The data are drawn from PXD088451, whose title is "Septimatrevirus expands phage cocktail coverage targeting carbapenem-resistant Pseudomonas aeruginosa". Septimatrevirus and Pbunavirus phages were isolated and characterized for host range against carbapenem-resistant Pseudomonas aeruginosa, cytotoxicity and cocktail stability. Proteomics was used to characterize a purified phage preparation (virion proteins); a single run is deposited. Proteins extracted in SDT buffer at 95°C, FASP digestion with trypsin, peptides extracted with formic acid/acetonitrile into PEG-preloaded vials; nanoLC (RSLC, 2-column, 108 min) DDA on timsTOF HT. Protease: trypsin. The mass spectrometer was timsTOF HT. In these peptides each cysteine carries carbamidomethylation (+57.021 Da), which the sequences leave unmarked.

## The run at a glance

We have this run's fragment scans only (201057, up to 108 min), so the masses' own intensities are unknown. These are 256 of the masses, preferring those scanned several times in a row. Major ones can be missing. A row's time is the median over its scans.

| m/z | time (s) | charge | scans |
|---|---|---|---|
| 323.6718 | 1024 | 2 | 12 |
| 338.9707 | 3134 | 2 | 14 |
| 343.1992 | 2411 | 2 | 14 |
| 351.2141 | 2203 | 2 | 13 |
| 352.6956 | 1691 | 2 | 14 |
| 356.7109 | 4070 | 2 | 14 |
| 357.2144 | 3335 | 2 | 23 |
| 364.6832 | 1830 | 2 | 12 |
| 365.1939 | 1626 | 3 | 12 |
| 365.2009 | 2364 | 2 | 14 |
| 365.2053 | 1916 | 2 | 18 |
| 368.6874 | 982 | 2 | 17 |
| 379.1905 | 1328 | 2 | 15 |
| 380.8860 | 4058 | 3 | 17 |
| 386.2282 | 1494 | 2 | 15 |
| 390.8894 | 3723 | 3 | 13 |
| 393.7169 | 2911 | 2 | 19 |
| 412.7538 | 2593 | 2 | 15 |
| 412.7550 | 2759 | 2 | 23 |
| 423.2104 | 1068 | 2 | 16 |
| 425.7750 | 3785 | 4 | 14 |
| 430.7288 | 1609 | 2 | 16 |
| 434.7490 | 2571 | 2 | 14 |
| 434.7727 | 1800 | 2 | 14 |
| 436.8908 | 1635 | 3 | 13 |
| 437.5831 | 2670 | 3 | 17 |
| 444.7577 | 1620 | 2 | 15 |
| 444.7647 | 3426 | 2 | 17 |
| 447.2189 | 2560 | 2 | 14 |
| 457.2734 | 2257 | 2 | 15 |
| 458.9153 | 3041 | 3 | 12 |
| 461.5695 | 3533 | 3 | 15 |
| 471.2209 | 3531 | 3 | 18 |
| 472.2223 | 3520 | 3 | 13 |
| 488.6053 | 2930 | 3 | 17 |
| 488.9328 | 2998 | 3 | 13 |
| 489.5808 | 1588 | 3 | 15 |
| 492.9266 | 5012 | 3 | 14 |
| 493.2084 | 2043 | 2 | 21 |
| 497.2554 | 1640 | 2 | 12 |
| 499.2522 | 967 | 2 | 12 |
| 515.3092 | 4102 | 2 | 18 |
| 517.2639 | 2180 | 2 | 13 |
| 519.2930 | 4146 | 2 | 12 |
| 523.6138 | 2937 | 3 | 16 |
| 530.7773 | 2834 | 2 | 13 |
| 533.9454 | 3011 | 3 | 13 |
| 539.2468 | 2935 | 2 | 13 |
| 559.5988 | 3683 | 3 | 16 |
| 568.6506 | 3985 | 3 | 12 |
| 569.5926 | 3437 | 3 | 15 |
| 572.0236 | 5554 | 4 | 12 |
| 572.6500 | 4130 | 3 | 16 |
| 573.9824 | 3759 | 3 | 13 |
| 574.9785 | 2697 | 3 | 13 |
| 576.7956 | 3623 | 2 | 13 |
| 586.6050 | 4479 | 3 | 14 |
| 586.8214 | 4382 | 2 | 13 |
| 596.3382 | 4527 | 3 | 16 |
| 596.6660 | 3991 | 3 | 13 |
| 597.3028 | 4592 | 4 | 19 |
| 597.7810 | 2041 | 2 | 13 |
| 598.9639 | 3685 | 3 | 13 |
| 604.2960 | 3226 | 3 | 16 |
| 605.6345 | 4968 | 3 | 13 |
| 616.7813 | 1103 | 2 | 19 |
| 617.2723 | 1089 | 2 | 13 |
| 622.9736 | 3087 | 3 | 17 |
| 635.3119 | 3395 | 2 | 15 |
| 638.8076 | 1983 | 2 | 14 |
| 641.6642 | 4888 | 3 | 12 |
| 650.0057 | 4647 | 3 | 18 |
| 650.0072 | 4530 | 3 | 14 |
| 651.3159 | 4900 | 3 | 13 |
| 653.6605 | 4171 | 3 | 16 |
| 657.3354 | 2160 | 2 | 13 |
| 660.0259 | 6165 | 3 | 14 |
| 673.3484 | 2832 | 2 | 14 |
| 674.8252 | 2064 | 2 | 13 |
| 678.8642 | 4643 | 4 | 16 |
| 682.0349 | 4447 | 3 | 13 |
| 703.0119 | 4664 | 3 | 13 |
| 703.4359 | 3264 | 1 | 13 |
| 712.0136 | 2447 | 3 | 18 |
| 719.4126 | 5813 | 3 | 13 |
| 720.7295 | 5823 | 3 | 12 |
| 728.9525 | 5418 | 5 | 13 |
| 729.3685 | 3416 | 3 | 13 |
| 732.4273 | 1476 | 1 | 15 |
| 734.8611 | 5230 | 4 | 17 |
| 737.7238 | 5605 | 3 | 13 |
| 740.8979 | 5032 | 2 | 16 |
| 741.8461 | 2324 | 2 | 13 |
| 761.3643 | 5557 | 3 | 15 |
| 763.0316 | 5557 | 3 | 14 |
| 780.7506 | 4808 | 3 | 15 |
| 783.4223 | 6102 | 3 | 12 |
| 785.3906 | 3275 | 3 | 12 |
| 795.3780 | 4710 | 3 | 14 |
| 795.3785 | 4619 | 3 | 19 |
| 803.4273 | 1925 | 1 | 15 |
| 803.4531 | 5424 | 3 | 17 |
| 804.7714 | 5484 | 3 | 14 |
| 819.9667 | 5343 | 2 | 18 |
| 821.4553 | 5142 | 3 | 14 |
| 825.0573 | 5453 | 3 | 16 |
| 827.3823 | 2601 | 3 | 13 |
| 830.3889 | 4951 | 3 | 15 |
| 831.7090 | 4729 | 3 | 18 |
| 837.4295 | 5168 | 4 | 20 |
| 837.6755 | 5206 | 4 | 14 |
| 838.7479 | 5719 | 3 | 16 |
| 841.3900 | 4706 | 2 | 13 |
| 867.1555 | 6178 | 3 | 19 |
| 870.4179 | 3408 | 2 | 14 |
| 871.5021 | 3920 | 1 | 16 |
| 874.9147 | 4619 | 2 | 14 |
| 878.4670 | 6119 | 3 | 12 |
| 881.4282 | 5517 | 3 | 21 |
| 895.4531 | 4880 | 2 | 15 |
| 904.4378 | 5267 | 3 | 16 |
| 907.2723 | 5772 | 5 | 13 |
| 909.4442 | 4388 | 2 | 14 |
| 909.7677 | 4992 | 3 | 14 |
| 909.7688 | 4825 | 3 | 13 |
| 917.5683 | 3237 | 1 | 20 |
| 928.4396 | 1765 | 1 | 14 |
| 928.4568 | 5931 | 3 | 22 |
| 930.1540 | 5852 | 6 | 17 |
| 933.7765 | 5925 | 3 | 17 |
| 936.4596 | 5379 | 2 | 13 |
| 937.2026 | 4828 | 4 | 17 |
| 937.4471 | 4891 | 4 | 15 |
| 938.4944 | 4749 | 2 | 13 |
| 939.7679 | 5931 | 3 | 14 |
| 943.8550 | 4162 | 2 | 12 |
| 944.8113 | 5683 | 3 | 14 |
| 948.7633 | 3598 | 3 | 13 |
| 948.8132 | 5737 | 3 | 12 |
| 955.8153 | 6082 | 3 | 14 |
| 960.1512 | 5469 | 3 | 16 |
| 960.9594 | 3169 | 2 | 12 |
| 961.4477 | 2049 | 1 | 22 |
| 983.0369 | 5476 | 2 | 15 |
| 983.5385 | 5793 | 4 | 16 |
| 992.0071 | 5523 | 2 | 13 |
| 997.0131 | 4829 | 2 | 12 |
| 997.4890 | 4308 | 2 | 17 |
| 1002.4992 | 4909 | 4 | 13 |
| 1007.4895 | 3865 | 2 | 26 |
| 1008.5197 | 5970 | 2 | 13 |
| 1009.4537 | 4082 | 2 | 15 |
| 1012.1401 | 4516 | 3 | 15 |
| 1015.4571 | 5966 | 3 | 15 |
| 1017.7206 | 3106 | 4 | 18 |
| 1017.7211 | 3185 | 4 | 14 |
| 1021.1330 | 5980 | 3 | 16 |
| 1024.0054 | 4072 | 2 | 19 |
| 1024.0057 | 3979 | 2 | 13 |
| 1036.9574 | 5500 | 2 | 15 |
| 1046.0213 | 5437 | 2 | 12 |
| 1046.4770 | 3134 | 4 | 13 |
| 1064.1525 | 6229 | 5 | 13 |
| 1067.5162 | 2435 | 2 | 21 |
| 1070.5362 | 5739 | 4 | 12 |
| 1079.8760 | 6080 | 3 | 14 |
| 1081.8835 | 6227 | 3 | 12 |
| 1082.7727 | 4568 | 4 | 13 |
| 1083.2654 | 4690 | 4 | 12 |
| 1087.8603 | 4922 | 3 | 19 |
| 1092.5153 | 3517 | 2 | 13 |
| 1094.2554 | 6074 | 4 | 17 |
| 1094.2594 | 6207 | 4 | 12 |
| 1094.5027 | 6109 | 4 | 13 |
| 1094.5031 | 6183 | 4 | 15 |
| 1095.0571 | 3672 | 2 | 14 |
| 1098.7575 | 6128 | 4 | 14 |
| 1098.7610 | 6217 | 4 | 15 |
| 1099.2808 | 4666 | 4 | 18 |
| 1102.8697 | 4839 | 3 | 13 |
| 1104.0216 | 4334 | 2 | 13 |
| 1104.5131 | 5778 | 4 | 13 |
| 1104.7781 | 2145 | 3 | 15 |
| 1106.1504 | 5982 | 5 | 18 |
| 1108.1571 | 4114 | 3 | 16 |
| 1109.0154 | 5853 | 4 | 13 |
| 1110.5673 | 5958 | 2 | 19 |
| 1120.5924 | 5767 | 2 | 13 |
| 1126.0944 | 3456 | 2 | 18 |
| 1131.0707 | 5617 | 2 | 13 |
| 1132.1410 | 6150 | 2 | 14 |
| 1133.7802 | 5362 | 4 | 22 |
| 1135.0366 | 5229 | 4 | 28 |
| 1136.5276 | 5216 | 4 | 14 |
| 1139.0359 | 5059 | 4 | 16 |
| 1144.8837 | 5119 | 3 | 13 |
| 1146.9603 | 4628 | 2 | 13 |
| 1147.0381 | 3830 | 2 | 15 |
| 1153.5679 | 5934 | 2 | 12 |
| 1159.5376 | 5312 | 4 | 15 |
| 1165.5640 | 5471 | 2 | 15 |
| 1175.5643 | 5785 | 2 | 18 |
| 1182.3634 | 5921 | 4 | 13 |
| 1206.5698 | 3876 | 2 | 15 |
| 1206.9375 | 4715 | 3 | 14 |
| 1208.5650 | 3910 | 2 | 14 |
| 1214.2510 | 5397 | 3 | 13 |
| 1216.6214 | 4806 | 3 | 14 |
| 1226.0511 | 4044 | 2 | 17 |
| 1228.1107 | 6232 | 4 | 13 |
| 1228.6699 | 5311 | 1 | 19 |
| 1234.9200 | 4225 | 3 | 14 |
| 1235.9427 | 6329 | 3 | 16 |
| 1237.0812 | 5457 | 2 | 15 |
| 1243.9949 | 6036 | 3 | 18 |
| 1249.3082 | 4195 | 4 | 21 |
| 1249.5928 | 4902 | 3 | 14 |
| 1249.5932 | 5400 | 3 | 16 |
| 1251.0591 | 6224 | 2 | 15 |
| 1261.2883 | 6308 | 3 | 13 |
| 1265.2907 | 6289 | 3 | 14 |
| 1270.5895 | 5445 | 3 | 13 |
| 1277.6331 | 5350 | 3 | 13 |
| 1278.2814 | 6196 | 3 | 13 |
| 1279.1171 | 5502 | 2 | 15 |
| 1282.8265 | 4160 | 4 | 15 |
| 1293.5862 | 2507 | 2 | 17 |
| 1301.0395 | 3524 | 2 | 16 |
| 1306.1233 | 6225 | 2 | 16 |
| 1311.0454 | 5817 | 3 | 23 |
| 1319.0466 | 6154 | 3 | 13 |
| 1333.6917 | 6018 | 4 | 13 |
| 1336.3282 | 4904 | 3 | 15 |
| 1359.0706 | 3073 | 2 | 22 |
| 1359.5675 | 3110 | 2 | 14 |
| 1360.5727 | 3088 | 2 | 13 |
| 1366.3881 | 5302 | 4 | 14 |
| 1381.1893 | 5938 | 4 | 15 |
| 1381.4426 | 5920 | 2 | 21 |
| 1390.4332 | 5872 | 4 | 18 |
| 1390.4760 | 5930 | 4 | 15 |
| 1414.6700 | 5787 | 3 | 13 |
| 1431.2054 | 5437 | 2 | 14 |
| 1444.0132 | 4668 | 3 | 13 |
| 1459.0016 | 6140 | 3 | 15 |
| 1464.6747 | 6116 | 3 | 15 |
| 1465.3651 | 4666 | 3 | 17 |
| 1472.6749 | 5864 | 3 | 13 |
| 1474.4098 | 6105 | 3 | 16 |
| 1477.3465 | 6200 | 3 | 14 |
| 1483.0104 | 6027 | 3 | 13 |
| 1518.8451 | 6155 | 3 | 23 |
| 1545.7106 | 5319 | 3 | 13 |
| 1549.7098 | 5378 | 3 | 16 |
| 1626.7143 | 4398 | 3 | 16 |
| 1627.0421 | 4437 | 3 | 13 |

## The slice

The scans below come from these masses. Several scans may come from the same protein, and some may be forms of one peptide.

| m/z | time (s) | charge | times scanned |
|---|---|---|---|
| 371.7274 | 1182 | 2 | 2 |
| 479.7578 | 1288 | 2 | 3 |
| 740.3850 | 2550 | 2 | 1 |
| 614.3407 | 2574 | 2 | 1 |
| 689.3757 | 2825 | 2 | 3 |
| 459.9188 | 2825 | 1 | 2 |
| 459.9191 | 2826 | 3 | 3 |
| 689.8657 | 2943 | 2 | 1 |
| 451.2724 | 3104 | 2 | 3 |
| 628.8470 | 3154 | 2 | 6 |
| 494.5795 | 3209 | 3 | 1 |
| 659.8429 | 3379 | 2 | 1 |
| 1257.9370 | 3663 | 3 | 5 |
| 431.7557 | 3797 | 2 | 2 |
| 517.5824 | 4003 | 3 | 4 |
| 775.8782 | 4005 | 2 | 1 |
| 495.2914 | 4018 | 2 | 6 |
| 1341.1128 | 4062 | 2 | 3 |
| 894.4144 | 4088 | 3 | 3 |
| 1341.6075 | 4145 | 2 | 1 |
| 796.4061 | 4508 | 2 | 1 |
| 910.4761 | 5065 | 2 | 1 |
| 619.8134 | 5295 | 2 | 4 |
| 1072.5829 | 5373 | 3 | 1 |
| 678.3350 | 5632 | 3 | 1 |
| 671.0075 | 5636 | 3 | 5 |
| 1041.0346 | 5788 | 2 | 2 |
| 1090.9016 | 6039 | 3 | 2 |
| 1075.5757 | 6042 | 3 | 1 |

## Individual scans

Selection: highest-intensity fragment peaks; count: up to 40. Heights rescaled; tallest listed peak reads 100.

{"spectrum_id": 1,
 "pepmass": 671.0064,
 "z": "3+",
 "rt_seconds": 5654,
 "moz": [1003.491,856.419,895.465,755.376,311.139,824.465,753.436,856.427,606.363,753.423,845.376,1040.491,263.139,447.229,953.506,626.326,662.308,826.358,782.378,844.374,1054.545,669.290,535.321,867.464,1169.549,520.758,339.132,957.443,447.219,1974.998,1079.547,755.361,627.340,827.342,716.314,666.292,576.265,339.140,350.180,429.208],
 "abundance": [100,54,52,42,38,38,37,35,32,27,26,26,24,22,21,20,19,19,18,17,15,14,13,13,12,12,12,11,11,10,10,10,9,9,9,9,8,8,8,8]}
Marked peaks:
| m/z | ion |
|---|---|
| 535.321 | y4 |
| 606.363 | y5 +A |
| 753.423 | y6 +F |
| 824.465 | y7 +A |
| 953.506 | y8 +E |
| 1054.545 | y9 +T |
| 844.374 | b7 |
| 957.443 | b8 +L |
| 826.358 | b7-H2O |
| 827.342 | b7-NH3 |
| 1040.491 | b9-H2O |
| 1169.549 | b10-H2O |
Rank 1: QQLTDEELTEAFAFLQK
Match confidence: 0.90

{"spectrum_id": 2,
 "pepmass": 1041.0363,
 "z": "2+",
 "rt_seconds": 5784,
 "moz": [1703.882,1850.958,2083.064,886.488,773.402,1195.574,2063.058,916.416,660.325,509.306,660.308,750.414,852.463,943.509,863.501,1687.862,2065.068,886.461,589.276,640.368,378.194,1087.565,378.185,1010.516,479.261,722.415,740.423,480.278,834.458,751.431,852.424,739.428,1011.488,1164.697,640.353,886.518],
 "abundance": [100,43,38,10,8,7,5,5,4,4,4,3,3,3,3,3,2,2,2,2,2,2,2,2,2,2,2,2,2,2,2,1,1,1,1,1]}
Marked peaks:
| m/z | ion |
|---|---|
| 479.261 | y4 |
| 750.414 | y7 +GTL |
| 863.501 | y8 +L |
| 1195.574 | y11 +GCD |
| 1703.882 | y17 |
| 1850.958 | y18 +F |
| 378.185 | b3 +MVF |
| 589.276 | b6 +PGG |
| 660.325 | b7 +A |
| 773.402 | b8 +L |
| 886.488 | b9 +I |
| 943.509 | b10 +G |
| 509.306 | PGGALI internal |
Rank 1: MVFPGGALIGCDLGTLNFAK
Match confidence: 0.99

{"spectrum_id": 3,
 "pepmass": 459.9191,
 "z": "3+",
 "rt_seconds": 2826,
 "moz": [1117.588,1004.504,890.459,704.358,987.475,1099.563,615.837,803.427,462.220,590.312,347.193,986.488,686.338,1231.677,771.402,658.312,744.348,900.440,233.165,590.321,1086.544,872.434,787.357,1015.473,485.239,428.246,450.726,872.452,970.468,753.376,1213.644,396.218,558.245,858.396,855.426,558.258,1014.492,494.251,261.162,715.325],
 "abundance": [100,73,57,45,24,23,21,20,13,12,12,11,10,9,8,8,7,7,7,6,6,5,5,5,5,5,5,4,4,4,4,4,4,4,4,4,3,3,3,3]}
Marked peaks:
| m/z | ion |
|---|---|
| 347.193 | y3 +EAK |
| 462.220 | y4 +D |
| 590.312 | y5 +K |
| 704.358 | y6 +N |
| 803.427 | y7 +V |
| 890.459 | y8 +S |
| 1004.504 | y9 +N |
| 1117.588 | y10 +L |
| 615.837 | y11²⁺ +L |
| 261.162 | b2 +FL |
| 872.452 | y8-H2O |
| 986.488 | y9-H2O |
| 987.475 | y9-NH3 |
| 771.402 | b7-NH3 |
| 233.165 | a2 |
Rank 1: FLLNSVNKDEAK
Match confidence: 0.99

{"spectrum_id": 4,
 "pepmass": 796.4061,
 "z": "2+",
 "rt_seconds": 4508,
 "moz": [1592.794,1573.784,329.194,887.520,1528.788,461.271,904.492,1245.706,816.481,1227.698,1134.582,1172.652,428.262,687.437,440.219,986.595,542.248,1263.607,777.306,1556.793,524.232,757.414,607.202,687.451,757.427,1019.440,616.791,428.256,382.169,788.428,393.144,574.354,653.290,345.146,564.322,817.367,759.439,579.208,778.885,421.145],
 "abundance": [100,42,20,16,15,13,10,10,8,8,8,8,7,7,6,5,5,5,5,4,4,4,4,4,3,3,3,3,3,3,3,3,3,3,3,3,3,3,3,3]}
Marked peaks:
| m/z | ion |
|---|---|
| 329.194 | y3 +PGR |
| 428.262 | y4 +V |
| 757.414 | y7 +DTL |
| 904.492 | y8 +F |
| 1134.582 | y10 +TE |
| 345.146 | b3 +QDT |
| 1263.607 | b11 |
| 440.219 | b4-H2O |
| 542.248 | b5-NH3 |
| 817.367 | b7-H2O |
Rank 1: QDTLTEFDTLVPGR
Match confidence: 0.90

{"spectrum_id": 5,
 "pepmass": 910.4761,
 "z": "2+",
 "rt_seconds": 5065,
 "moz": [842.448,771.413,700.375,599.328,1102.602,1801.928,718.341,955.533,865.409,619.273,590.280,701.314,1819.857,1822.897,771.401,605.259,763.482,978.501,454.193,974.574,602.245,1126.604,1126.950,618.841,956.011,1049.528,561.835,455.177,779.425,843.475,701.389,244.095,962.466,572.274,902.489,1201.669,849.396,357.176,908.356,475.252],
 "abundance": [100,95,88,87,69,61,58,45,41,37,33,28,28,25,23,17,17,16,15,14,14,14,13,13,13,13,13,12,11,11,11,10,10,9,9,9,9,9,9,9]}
Marked peaks:
| m/z | ion |
|---|---|
| 599.328 | y5 |
| 700.375 | y6 +T |
| 771.413 | y7 +A |
| 842.448 | y8 +A |
| 955.533 | y9 +L |
| 1102.602 | y10 +F |
| 1201.669 | y11 +V |
| 244.095 | b2 +QD |
| 357.176 | b3 +I |
| 619.273 | b5 +DF |
| 718.341 | b6 +V |
| 865.409 | b7 +F |
| 978.501 | b8 +L |
| 1049.528 | b9 +A |
| 454.193 | b4-H2O |
| 455.177 | b4-NH3 |
| 602.245 | b5-NH3 |
| 701.314 | b6-NH3 |
| 475.252 | IDFV internal |
Rank 1: QDIDFVFLAATPQQAR
Match confidence: 0.99

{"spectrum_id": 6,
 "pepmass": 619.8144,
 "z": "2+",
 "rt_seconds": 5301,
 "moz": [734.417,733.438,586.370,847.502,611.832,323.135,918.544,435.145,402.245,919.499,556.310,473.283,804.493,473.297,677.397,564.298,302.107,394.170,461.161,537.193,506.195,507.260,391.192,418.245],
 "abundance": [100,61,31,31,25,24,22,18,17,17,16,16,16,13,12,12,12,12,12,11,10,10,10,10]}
Marked peaks:
| m/z | ion |
|---|---|
| 402.245 | y3 +NLR |
| 473.283 | y4 +A |
| 586.370 | y5 +L |
| 733.438 | y6 +F |
| 919.499 | y8 +DA |
| 435.145 | b4 |
| 506.195 | b5 +A |
Rank 1: DGFDAFLANLR
Match confidence: 0.99

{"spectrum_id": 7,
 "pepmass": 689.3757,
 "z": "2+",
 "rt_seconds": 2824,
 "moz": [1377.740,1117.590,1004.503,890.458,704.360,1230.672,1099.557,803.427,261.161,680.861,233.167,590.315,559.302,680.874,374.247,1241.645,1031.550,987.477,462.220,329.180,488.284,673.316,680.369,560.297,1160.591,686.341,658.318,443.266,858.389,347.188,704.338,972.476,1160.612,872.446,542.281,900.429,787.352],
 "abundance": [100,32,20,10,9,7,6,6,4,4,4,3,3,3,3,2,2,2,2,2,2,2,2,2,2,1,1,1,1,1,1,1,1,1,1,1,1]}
The same neutral mass as scan 3, at another charge and at about the same time. The peaks in common include that scan's y3, y4, y5, y6, y7, y8, y9 and y10.
Marked peaks:
| m/z | ion |
|---|---|
| 347.188 | y3 +EAK |
| 462.220 | y4 +D |
| 590.315 | y5 +K |
| 704.360 | y6 +N |
| 803.427 | y7 +V |
| 890.458 | y8 +S |
| 1004.503 | y9 +N |
| 1117.590 | y10 +L |
| 559.302 | y10²⁺ |
| 1230.672 | y11 +L |
| 261.161 | b2 +FL |
| 374.247 | b3 +L |
| 488.284 | b4 +N |
| 1031.550 | b9 |
| 1160.591 | b10 +E |
| 329.180 | y3-H2O |
| 686.341 | y6-H2O |
| 872.446 | y8-H2O |
| 987.477 | y9-NH3 |
| 1099.557 | y10-H2O |
| 233.167 | a2 |
| 680.369 | p-H2O²⁺ |
| 680.861 | p-NH3²⁺ |
| 1377.740 | p |
| 680.874 | p-H2O²⁺ iso1 |
Rank 1: FLLNSVNKDEAK
Match confidence: 0.99

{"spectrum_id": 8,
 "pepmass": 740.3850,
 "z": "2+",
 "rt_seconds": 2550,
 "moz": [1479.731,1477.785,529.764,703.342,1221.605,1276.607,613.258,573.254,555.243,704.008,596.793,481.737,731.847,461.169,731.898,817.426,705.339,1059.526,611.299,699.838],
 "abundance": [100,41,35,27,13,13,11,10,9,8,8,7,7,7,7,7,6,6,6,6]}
Marked peaks: none made
Rank 1: none found

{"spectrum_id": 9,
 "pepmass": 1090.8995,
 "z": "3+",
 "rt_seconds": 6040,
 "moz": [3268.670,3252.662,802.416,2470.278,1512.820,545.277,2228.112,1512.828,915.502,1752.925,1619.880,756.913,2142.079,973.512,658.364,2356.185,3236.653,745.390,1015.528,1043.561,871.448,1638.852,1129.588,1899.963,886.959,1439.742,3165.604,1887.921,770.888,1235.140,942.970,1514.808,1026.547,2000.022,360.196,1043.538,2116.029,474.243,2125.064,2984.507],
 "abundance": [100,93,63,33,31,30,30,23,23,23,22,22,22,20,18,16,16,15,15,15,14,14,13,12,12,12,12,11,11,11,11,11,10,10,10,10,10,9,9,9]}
Marked peaks:
| m/z | ion |
|---|---|
| 360.196 | y4 |
| 474.243 | y5 +N |
| 545.277 | y6 +A |
| 658.364 | y7 +L |
| 745.390 | y8 +S |
| 802.416 | y9 +G |
| 915.502 | y10 +L |
| 1043.561 | y11 +Q |
| 871.448 | y17²⁺ |
| 1899.963 | y19 +SA |
| 2142.079 | y21 +LE |
| 973.512 | b10 |
| 1129.588 | b12 +GV |
| 2000.022 | b20 |
| 2228.112 | b22 +DL |
| 2356.185 | b23 +Q |
| 1026.547 | y11-NH3 |
| 2125.064 | y21-NH3 |
Rank 1: LVAGGLNNAYGVLESANQDLDLQLGSLANAGGR
Match confidence: 0.90

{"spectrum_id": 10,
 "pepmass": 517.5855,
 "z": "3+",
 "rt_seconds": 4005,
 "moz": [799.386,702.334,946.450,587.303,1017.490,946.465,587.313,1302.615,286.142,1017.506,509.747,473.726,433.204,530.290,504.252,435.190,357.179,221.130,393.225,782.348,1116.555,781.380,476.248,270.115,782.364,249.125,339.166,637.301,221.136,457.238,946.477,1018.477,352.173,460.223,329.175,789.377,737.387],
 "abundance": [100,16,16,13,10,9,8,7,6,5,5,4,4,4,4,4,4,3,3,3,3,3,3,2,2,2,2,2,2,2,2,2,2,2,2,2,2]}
Marked peaks:
| m/z | ion |
|---|---|
| 393.225 | y3 +AFR |
| 530.290 | y4 +H |
| 587.303 | y5 +G |
| 702.334 | y6 +D |
| 799.386 | y7 +P |
| 946.450 | y8 +F |
| 473.726 | y8²⁺ |
| 1017.490 | y9 +A |
| 1116.555 | y10 +V |
| 1302.615 | y12 +AD |
| 249.125 | b2 +TF |
| 435.190 | b4 +AD |
| 781.380 | y7-H2O |
| 782.364 | y7-NH3 |
| 221.130 | a2 |
| 286.142 | ADV internal |
| 357.179 | ADVA internal |
Rank 1: TFADVAFPDGHAFR
Match confidence: 0.99

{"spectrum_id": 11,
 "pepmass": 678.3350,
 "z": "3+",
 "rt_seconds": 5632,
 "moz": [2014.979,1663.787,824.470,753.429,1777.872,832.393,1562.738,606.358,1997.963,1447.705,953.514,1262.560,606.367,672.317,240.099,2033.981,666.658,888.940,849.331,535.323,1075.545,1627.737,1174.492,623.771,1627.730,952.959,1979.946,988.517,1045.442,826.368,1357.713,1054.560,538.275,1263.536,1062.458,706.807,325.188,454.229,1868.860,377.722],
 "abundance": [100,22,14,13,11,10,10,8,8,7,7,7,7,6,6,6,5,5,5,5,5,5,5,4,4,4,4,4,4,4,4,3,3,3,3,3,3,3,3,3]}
Against scan 1, the neutral mass is about 21.99 Da heavier. Recurring here: scan 1's y4, y5, y6, y7, y8 and y9.
Marked peaks:
| m/z | ion |
|---|---|
| 535.323 | y4 |
| 606.358 | y5 +A |
| 753.429 | y6 +F |
| 824.470 | y7 +A |
| 953.514 | y8 +E |
| 1054.560 | y9 +T |
| 1447.705 | y12 +E[+21.9819]EL |
| 1562.738 | y13 +D |
| 1663.787 | y14 +T |
| 832.393 | y14²⁺ |
| 888.940 | y15²⁺ +L |
| 952.959 | y16²⁺ +Q |
| 240.099 | b2-NH3 |
| 454.229 | b4-NH3 |
| 849.331 | b7-NH3 |
| 1062.458 | b9-H2O |
| 1262.560 | b11-H2O |
| 1263.536 | b11-NH3 |
| 1627.730 | b14-H2O |
| 1868.860 | b16-H2O |
| 672.317 | p-H2O³⁺ |
Rank 1: QQLTDEELTEAFAFLQK + a sodium ion in place of a proton (+21.982 Da) (site open)
Match confidence: 0.90

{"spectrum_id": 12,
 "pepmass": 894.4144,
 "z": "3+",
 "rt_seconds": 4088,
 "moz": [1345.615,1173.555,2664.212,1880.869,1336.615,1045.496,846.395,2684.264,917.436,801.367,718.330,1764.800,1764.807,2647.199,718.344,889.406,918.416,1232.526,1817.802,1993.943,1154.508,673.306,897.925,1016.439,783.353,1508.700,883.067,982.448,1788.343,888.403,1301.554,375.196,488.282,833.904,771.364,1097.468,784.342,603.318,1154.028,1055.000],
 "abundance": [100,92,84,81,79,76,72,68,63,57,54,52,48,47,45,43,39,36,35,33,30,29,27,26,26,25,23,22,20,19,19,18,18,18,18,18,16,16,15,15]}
Marked peaks:
| m/z | ion |
|---|---|
| 375.196 | y3 +NNK |
| 488.282 | y4 +L |
| 603.318 | y5 +D |
| 718.330 | y6 +D |
| 846.395 | y7 +Q |
| 917.436 | y8 +A |
| 1045.496 | y9 +Q |
| 1173.555 | y10 +Q |
| 1336.615 | y11 +Y |
| 1880.869 | y16 |
| 1993.943 | y17 +L |
| 801.367 | b7 |
| 888.403 | b8 +S |
| 1232.526 | b11 +ESQ |
| 1345.615 | b12 +L |
| 1508.700 | b13 +Y |
| 1764.800 | b15 +QQ |
| 783.353 | b7-H2O |
| 784.342 | b7-NH3 |
| 1817.802 | b16-H2O |
Rank 1: ETVDENLSESQLYQQAQDDLNNK
Match confidence: 0.99

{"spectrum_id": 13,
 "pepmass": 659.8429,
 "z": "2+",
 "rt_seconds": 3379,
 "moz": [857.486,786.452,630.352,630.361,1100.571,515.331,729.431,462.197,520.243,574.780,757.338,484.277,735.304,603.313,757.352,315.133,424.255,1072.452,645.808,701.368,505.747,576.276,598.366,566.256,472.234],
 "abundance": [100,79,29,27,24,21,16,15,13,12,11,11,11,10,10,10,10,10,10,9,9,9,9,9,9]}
Marked peaks:
| m/z | ion |
|---|---|
| 515.331 | y4 |
| 630.361 | y5 +D |
| 729.431 | y6 +V |
| 786.452 | y7 +G |
| 857.486 | y8 +A |
| 1100.571 | y10 +DQ |
| 462.197 | b4 |
| 484.277 | y9-H2O²⁺ |
| 315.133 | DQA internal |
Rank 1: AFDQAGVDIQVR
Match confidence: 0.99

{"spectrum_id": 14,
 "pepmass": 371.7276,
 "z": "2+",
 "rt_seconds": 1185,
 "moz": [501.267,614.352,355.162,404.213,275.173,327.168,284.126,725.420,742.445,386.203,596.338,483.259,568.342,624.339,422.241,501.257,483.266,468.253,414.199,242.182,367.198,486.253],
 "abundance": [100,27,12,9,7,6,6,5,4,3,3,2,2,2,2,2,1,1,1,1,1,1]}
Marked peaks:
| m/z | ion |
|---|---|
| 275.173 | y3 +GAK |
| 404.213 | y4 +E |
| 501.267 | y5 +P |
| 614.352 | y6 +L |
| 242.182 | b2 +KL |
| 596.338 | b6 |
| 386.203 | y4-H2O |
| 483.259 | y5-H2O |
| 568.342 | a6 |
| 742.445 | p |
| 284.126 | PEG internal |
| 355.162 | PEGA internal |
Rank 1: KLPEGAK
Match confidence: 0.99

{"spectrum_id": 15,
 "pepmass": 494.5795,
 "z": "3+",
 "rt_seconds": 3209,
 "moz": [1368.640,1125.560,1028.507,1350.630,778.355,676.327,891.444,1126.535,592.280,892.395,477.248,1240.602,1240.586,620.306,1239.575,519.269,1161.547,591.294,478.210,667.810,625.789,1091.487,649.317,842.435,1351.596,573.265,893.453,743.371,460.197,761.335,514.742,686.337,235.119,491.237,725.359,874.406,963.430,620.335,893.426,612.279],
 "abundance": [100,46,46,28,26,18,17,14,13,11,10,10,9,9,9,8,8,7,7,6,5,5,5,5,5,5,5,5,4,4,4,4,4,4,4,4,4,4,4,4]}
Marked peaks:
| m/z | ion |
|---|---|
| 477.248 | y4 |
| 592.280 | y5 +D |
| 778.355 | y6 +W |
| 891.444 | y7 +L |
| 1028.507 | y8 +H |
| 1125.560 | y9 +P |
| 620.306 | y10²⁺ +N |
| 1368.640 | y11 +E |
| 591.294 | b5 |
| 761.335 | y6-NH3 |
| 874.406 | y7-NH3 |
| 1350.630 | y11-H2O |
| 1351.596 | y11-NH3 |
| 235.119 | PH internal |
| 478.210 | ENPH internal |
| 649.317 | PHLWD internal |
Rank 1: IENPHLWDAQMK
Match confidence: 0.99

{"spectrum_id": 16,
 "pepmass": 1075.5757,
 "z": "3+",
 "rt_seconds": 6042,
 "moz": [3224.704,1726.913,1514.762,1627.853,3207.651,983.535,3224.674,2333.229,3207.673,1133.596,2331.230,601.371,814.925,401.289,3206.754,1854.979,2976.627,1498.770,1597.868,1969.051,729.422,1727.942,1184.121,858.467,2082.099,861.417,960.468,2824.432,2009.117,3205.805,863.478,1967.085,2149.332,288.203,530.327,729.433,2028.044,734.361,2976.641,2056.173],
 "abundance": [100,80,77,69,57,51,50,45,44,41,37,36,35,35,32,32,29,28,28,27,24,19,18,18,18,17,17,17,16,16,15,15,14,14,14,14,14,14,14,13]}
Marked peaks:
| m/z | ion |
|---|---|
| 288.203 | y2 +IR |
| 401.289 | y3 +L |
| 530.327 | y4 +E |
| 601.371 | y5 +A |
| 729.422 | y6 +Q |
| 858.467 | y7 +E |
| 1498.770 | y13 |
| 1597.868 | y14 +V |
| 2009.117 | y18 |
| 861.417 | b8 |
| 960.468 | b9 +V |
| 1514.762 | b14 |
| 1627.853 | b15 +L |
| 1726.913 | b16 +V |
| 1854.979 | b17 +Q |
| 2082.099 | b19 +LN |
| 2824.432 | b26 |
| 3224.704 | p |
Rank 1: IAFESGQQVQQGQLLVQLNDAVEQAELIR
Match confidence: 0.99

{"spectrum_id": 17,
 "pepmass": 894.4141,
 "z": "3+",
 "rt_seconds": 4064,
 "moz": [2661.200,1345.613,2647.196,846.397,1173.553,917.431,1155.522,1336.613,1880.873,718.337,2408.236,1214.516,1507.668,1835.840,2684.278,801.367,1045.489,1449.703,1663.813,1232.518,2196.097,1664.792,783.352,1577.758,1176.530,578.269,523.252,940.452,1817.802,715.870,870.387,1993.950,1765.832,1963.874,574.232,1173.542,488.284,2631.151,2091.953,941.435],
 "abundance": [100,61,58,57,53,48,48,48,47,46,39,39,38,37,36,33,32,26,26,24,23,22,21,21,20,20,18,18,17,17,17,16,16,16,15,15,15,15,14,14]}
The same precursor as scan 12 and at about the same time. Shared peaks include scan 12's y6, y7, y8, y9, y10, y11, y16 and y17.
Marked peaks:
| m/z | ion |
|---|---|
| 488.284 | y4 |
| 718.337 | y6 +DD |
| 846.397 | y7 +Q |
| 917.431 | y8 +A |
| 1045.489 | y9 +Q |
| 523.252 | y9²⁺ |
| 1173.553 | y10 +Q |
| 1336.613 | y11 +Y |
| 1449.703 | y12 +L |
| 1577.758 | y13 +Q |
| 1664.792 | y14 +S |
| 1880.873 | y16 +SE |
| 1993.950 | y17 +L |
| 1176.530 | y20²⁺ +DEN |
| 574.232 | b5 |
| 801.367 | b7 +NL |
| 1232.518 | b11 |
| 1345.613 | b12 +L |
| 1835.840 | b16 |
| 1963.874 | b17 +Q |
| 1155.522 | y10-H2O |
| 578.269 | y10-H2O²⁺ |
| 783.352 | b7-H2O |
| 870.387 | b8-H2O |
| 1214.516 | b11-H2O |
| 1817.802 | b16-H2O |
Rank 1: ETVDENLSESQLYQQAQDDLNNK
Match confidence: 0.99

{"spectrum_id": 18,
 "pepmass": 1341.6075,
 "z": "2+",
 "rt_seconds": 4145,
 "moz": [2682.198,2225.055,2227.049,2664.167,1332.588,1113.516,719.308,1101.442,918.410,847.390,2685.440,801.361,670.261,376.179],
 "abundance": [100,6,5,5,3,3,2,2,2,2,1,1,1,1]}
Marked peaks:
| m/z | ion |
|---|---|
| 376.179 | y3 +NN[+0.9840]K |
| 719.308 | y6 +DDL |
| 847.390 | y7 +Q |
| 918.410 | y8 +A |
| 801.361 | b7 |
| 670.261 | b6-H2O |
| 1332.588 | p-H2O²⁺ |
| 2682.198 | p |
Rank 1: ETVDENLSESQLYQQAQDDLNN[+0.9840]K
Match confidence: 0.30
Not ruled out: ETVDENLSESQLYQQAQDDLN[+0.9840]NK, 0.30; none of these, 0.40
Positional isomers that this scan does not fully resolve.

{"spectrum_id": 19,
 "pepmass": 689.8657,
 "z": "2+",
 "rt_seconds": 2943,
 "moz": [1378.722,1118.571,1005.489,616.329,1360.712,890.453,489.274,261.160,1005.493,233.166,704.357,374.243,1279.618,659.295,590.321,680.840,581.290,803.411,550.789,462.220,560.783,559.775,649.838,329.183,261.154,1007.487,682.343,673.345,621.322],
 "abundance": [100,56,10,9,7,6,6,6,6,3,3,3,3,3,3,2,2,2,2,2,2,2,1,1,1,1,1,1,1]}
Relative to scan 7, the neutral mass is about 0.98 Da heavier. Recurring here: scan 7's b2, b3, y4, y5, y6, y7 and y8. Shifted by that mass: that scan's b4 to 489.274, y9 to 1005.489, y10 to 1118.571.
Marked peaks:
| m/z | ion |
|---|---|
| 462.220 | y4 |
| 590.321 | y5 +K |
| 704.357 | y6 +N |
| 803.411 | y7 +V |
| 890.453 | y8 +S |
| 1005.489 | y9 +N[+0.9840] |
| 1118.571 | y10 +L |
| 616.329 | y11²⁺ +L |
| 261.160 | b2 +FL |
| 374.243 | b3 +L |
| 489.274 | b4 +N[+0.9840] |
| 581.290 | b10²⁺ |
| 329.183 | y3-H2O |
| 550.789 | y10-H2O²⁺ |
| 233.166 | a2 |
| 1378.722 | p |
Rank 1: FLLN[+0.9840]SVNKDEAK
Match confidence: 0.99

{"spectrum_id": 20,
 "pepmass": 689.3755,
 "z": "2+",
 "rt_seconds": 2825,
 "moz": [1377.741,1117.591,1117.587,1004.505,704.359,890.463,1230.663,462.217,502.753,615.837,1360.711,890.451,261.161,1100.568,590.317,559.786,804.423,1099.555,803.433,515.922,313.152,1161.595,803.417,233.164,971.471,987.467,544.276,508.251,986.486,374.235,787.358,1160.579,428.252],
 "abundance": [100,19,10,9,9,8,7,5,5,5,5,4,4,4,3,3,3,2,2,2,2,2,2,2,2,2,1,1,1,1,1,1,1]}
The same precursor as scan 7 and at about the same time. The peaks in common include that scan's y4, y5, y6, y7, y8, y9, y10 and y11.
Marked peaks:
| m/z | ion |
|---|---|
| 462.217 | y4 |
| 590.317 | y5 +K |
| 704.359 | y6 +N |
| 803.433 | y7 +V |
| 890.463 | y8 +S |
| 1004.505 | y9 +N |
| 502.753 | y9²⁺ |
| 1117.587 | y10 +L |
| 1230.663 | y11 +L |
| 615.837 | y11²⁺ |
| 261.161 | b2 +FL |
| 1160.579 | b10 |
| 986.486 | y9-H2O |
| 987.467 | y9-NH3 |
| 1099.555 | y10-H2O |
| 1100.568 | y10-NH3 |
| 233.164 | a2 |
| 1377.741 | p |
| 428.252 | LLNS internal |
Rank 1: FLLNSVNKDEAK
Match confidence: 0.99

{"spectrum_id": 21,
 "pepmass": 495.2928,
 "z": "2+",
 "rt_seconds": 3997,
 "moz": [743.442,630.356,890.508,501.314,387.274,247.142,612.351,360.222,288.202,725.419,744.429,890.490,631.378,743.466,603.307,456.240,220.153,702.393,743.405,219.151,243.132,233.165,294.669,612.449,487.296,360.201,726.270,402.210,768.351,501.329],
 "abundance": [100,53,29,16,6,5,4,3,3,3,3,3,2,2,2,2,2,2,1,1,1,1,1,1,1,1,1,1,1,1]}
Marked peaks:
| m/z | ion |
|---|---|
| 630.356 | y6 |
| 743.442 | y7 +I |
| 890.508 | y8 +F |
| 247.142 | b2 +VF |
| 360.222 | b3 +I |
| 612.351 | y6-H2O |
| 725.419 | y7-H2O |
| 219.151 | a2 |
Rank 1: VFIPKSNGK
Match confidence: 0.70
Not ruled out: none of these, 0.30

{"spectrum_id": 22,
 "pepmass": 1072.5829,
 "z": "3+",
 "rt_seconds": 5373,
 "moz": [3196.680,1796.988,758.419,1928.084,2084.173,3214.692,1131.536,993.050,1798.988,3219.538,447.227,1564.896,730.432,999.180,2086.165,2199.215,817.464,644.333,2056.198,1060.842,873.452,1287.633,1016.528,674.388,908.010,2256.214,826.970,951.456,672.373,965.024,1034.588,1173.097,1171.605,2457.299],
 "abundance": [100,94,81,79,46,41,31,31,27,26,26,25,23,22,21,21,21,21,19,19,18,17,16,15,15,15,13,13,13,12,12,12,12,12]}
Marked peaks:
| m/z | ion |
|---|---|
| 447.227 | y4 |
| 758.419 | y7 +PTL |
| 1016.528 | y10 +GSN |
| 1131.536 | y11 +D |
| 1287.633 | y13 +GV |
| 1564.896 | b16 |
| 908.010 | b18²⁺ +SY |
| 1928.084 | b19 +I |
| 993.050 | b20²⁺ +G |
| 2084.173 | b21 +V |
| 2199.215 | b22 +D |
| 2256.214 | b23 +G |
| 2457.299 | b25 +SN |
| 644.333 | y6-NH3 |
| 674.388 | b14-NH3²⁺ |
| 730.432 | b15-H2O²⁺ |
| 817.464 | b17-H2O²⁺ |
| 1796.988 | b18-H2O |
| 3214.692 | p |
Rank 1: ALAEVVLKDPAVASLSSYIGVDGSNPTLNTGR via the M+1 peak
Match confidence: 0.90

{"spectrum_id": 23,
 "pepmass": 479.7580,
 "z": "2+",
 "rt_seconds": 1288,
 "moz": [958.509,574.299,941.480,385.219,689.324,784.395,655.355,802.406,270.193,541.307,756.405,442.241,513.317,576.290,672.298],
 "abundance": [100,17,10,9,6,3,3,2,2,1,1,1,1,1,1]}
Marked peaks:
| m/z | ion |
|---|---|
| 574.299 | y5 |
| 689.324 | y6 +N[+0.9840] |
| 802.406 | y7 +L |
| 270.193 | b2 +RL |
| 385.219 | b3 +N[+0.9840] |
| 442.241 | b4 +G |
| 541.307 | b5 +V |
| 655.355 | b6 +N |
| 784.395 | b7 +E |
| 672.298 | y6-NH3 |
| 513.317 | a5 |
| 756.405 | a7 |
| 958.509 | p |
Rank 1: RLN[+0.9840]GVNER
Match confidence: 0.99

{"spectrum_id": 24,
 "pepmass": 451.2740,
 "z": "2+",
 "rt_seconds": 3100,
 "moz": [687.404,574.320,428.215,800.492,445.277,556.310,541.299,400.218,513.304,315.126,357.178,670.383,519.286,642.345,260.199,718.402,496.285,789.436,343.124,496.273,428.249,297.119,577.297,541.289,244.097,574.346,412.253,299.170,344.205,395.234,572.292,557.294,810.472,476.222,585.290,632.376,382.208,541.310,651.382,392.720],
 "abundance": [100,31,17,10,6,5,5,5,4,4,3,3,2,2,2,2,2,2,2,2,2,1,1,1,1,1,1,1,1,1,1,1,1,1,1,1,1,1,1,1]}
Marked peaks:
| m/z | ion |
|---|---|
| 260.199 | y2 +IK |
| 445.277 | y4 +NA |
| 574.320 | y5 +E |
| 687.404 | y6 +L |
| 344.205 | y6²⁺ |
| 800.492 | y7 +L |
| 642.345 | b6 |
| 428.249 | y4-NH3 |
| 556.310 | y5-H2O |
| 557.294 | y5-NH3 |
| 670.383 | y6-NH3 |
| 299.170 | NAI internal |
| 357.178 | LEN internal |
| 428.215 | LENA internal |
Rank 1: TLLENAIK
Match confidence: 0.99

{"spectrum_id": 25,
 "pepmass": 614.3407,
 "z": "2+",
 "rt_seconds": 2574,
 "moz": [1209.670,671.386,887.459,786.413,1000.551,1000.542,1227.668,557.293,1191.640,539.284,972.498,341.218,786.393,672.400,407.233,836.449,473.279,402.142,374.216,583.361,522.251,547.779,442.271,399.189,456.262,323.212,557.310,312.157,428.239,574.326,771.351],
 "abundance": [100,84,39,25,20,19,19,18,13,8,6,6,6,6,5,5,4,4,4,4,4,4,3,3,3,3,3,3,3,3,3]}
Marked peaks:
| m/z | ion |
|---|---|
| 374.216 | y3 +QAR |
| 473.279 | y4 +V |
| 574.326 | y5 +T |
| 671.386 | y6 +P |
| 786.413 | y7 +D |
| 887.459 | y8 +T |
| 1000.542 | y9 +L |
| 341.218 | b3 +QVL |
| 442.271 | b4 +T |
| 557.293 | b5 +D |
| 456.262 | y4-NH3 |
| 557.310 | y5-NH3 |
| 323.212 | b3-H2O |
| 539.284 | b5-H2O |
| 836.449 | b8-H2O |
| 1227.668 | p |
Rank 1: QVLTDPTVQAR
Match confidence: 0.99

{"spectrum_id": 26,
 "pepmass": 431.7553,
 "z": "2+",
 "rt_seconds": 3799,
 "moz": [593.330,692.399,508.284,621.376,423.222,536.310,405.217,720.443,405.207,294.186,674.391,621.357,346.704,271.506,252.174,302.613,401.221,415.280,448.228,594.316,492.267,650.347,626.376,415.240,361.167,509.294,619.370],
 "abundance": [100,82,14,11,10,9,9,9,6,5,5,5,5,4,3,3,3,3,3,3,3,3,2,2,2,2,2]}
Marked peaks: none made
Rank 1: unassigned

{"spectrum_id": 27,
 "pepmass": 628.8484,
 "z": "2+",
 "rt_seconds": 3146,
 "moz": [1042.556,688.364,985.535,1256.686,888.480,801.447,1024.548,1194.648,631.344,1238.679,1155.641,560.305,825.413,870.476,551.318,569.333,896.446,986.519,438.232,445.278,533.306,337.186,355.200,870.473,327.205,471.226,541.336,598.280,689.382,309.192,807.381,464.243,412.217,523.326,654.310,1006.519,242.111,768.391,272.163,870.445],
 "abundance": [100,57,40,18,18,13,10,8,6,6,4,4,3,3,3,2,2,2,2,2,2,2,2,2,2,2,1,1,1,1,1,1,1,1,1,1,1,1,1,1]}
Marked peaks:
| m/z | ion |
|---|---|
| 445.278 | y4 |
| 560.305 | y5 +D |
| 631.344 | y6 +A |
| 688.364 | y7 +G |
| 801.447 | y8 +L |
| 888.480 | y9 +S |
| 985.535 | y10 +P |
| 1042.556 | y11 +G |
| 1155.641 | y12 +I |
| 272.163 | b3 +TIG |
| 569.333 | b6 +PSL |
| 870.473 | y9-H2O |
| 1024.548 | y11-H2O |
| 438.232 | b5-H2O |
| 551.318 | b6-H2O |
| 541.336 | a6 |
| 1256.686 | p |
| 355.200 | IGPS internal |
Rank 1: TIGPSLGADNIAK
Match confidence: 0.99

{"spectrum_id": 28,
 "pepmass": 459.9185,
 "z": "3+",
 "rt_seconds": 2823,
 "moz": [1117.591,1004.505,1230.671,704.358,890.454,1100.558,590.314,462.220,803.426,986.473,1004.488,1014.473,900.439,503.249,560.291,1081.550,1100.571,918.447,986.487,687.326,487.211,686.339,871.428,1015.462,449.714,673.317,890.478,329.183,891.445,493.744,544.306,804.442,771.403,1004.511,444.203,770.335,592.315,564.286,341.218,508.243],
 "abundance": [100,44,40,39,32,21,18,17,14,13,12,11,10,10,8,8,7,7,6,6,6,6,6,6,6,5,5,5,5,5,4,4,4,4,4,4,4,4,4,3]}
The same precursor as scan 3 and at about the same time. Recurring here: scan 3's y4, y5, y6, y7, y8, y9 and y10.
Marked peaks:
| m/z | ion |
|---|---|
| 462.220 | y4 |
| 590.314 | y5 +K |
| 704.358 | y6 +N |
| 803.426 | y7 +V |
| 890.454 | y8 +S |
| 1004.505 | y9 +N |
| 1117.591 | y10 +L |
| 1230.671 | y11 +L |
| 329.183 | y3-H2O |
| 687.326 | y6-NH3 |
| 986.487 | y9-H2O |
| 493.744 | y9-H2O²⁺ |
| 1100.558 | y10-NH3 |
| 771.403 | b7-NH3 |
| 341.218 | LLN internal |
Rank 1: FLLNSVNKDEAK
Match confidence: 0.99

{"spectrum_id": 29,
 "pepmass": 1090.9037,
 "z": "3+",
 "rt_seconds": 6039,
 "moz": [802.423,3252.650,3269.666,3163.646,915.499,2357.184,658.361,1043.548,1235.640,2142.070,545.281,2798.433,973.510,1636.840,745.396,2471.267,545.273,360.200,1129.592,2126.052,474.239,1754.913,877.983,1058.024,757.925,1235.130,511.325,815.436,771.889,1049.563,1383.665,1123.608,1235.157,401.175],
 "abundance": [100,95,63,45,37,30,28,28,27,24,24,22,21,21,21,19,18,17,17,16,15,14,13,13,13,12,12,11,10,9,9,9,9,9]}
The same precursor as scan 9 and at about the same time. Recurring here: that scan's y5, y6, y7, y8, y9, y10, y11 and y21.
Marked peaks:
| m/z | ion |
|---|---|
| 360.200 | y4 |
| 474.239 | y5 +N |
| 545.281 | y6 +A |
| 658.361 | y7 +L |
| 745.396 | y8 +S |
| 802.423 | y9 +G |
| 915.499 | y10 +L |
| 1043.548 | y11 +Q |
| 2142.070 | y21 |
| 511.325 | b6 |
| 973.510 | b10 |
| 1129.592 | b12 +GV |
| 401.175 | SANQ internal |
Rank 1: LVAGGLNNAYGVLESANQDLDLQLGSLANAGGR
Match confidence: 0.90

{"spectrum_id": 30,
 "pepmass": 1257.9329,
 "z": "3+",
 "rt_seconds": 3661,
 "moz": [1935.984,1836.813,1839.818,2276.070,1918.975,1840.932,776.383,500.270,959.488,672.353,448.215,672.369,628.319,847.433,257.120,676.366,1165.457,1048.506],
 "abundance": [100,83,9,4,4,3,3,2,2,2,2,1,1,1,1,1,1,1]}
Marked peaks: none made
Rank 1: none found

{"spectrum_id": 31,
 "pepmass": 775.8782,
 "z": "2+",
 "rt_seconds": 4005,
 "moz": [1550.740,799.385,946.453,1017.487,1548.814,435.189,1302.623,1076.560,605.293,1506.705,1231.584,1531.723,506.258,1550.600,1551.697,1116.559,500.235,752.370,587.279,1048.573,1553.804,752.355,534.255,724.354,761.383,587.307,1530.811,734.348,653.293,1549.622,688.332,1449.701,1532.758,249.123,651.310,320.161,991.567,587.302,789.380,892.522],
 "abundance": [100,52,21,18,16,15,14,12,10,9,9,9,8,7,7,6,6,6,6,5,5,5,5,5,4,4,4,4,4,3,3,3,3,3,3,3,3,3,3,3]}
Same neutral mass as scan 10, at another charge and at about the same time. Shared peaks include scan 10's b2, b4, y5, y7, y8, y9, y10 and y12.
Marked peaks:
| m/z | ion |
|---|---|
| 587.307 | y5 |
| 799.385 | y7 +PD |
| 946.453 | y8 +F |
| 1017.487 | y9 +A |
| 1116.559 | y10 +V |
| 1231.584 | y11 +D |
| 1302.623 | y12 +A |
| 1449.701 | y13 +F |
| 249.123 | b2 +TF |
| 320.161 | b3 +A |
| 435.189 | b4 +D |
| 534.255 | b5 +V |
| 605.293 | b6 +A |
| 752.355 | b7 +F |
| 587.279 | b6-H2O |
| 734.348 | b7-H2O |
| 506.258 | a5 |
| 1550.740 | p |
Rank 1: TFADVAFPDGHAFR
Match confidence: 0.99

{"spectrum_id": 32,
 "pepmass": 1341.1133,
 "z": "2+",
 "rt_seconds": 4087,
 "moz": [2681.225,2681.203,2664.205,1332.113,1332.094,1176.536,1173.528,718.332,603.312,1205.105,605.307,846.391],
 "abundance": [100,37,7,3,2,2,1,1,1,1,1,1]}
Same neutral mass as scan 17, in a different charge state and at about the same time. Recurring here: scan 17's y6, y7, y10 and y20²⁺.
Marked peaks:
| m/z | ion |
|---|---|
| 603.312 | y5 |
| 718.332 | y6 +D |
| 846.391 | y7 +Q |
| 1173.528 | y10 +QQA |
| 1176.536 | y20²⁺ |
| 1332.113 | p-H2O²⁺ |
| 2681.203 | p |
Rank 1: ETVDENLSESQLYQQAQDDLNNK
Match confidence: 0.60
Not ruled out: none of these, 0.40

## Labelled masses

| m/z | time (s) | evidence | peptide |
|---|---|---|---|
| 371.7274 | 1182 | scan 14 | KLPEGAK |
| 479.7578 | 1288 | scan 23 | RLN[+0.9840]GVNER |
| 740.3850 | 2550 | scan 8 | no label |
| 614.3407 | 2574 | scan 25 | QVLTDPTVQAR |
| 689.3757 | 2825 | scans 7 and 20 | FLLNSVNKDEAK |
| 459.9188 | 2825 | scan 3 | FLLNSVNKDEAK |
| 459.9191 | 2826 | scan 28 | FLLNSVNKDEAK |
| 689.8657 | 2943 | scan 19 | FLLN[+0.9840]SVNKDEAK |
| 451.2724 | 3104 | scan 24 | TLLENAIK |
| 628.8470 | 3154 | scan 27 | TIGPSLGADNIAK |
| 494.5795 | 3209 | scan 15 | IENPHLWDAQMK |
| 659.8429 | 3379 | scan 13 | AFDQAGVDIQVR |
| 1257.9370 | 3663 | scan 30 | no label |
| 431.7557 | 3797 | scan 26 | no label |
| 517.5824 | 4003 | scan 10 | TFADVAFPDGHAFR |
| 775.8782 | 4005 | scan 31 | TFADVAFPDGHAFR |
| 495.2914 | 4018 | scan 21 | VFIPKSNGK (uncertain) |
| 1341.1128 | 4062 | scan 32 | ETVDENLSESQLYQQAQDDLNNK (uncertain) |
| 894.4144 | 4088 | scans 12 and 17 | ETVDENLSESQLYQQAQDDLNNK |
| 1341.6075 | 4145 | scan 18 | ETVDENLSESQLYQQAQDDLNN[+0.9840]K (only a guess) |
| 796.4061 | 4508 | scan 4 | QDTLTEFDTLVPGR |
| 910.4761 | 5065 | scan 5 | QDIDFVFLAATPQQAR |
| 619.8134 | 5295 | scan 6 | DGFDAFLANLR |
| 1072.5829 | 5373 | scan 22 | ALAEVVLKDPAVASLSSYIGVDGSNPTLNTGR via the M+1 peak |
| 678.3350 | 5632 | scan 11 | QQLTDEELTEAFAFLQK and a sodium ion in place of a proton (+21.982 Da), position not fixed by the fragments |
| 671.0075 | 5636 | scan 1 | QQLTDEELTEAFAFLQK |
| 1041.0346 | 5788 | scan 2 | MVFPGGALIGCDLGTLNFAK |
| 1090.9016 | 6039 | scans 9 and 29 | LVAGGLNNAYGVLESANQDLDLQLGSLANAGGR |
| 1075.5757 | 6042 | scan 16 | IAFESGQQVQQGQLLVQLNDAVEQAELIR |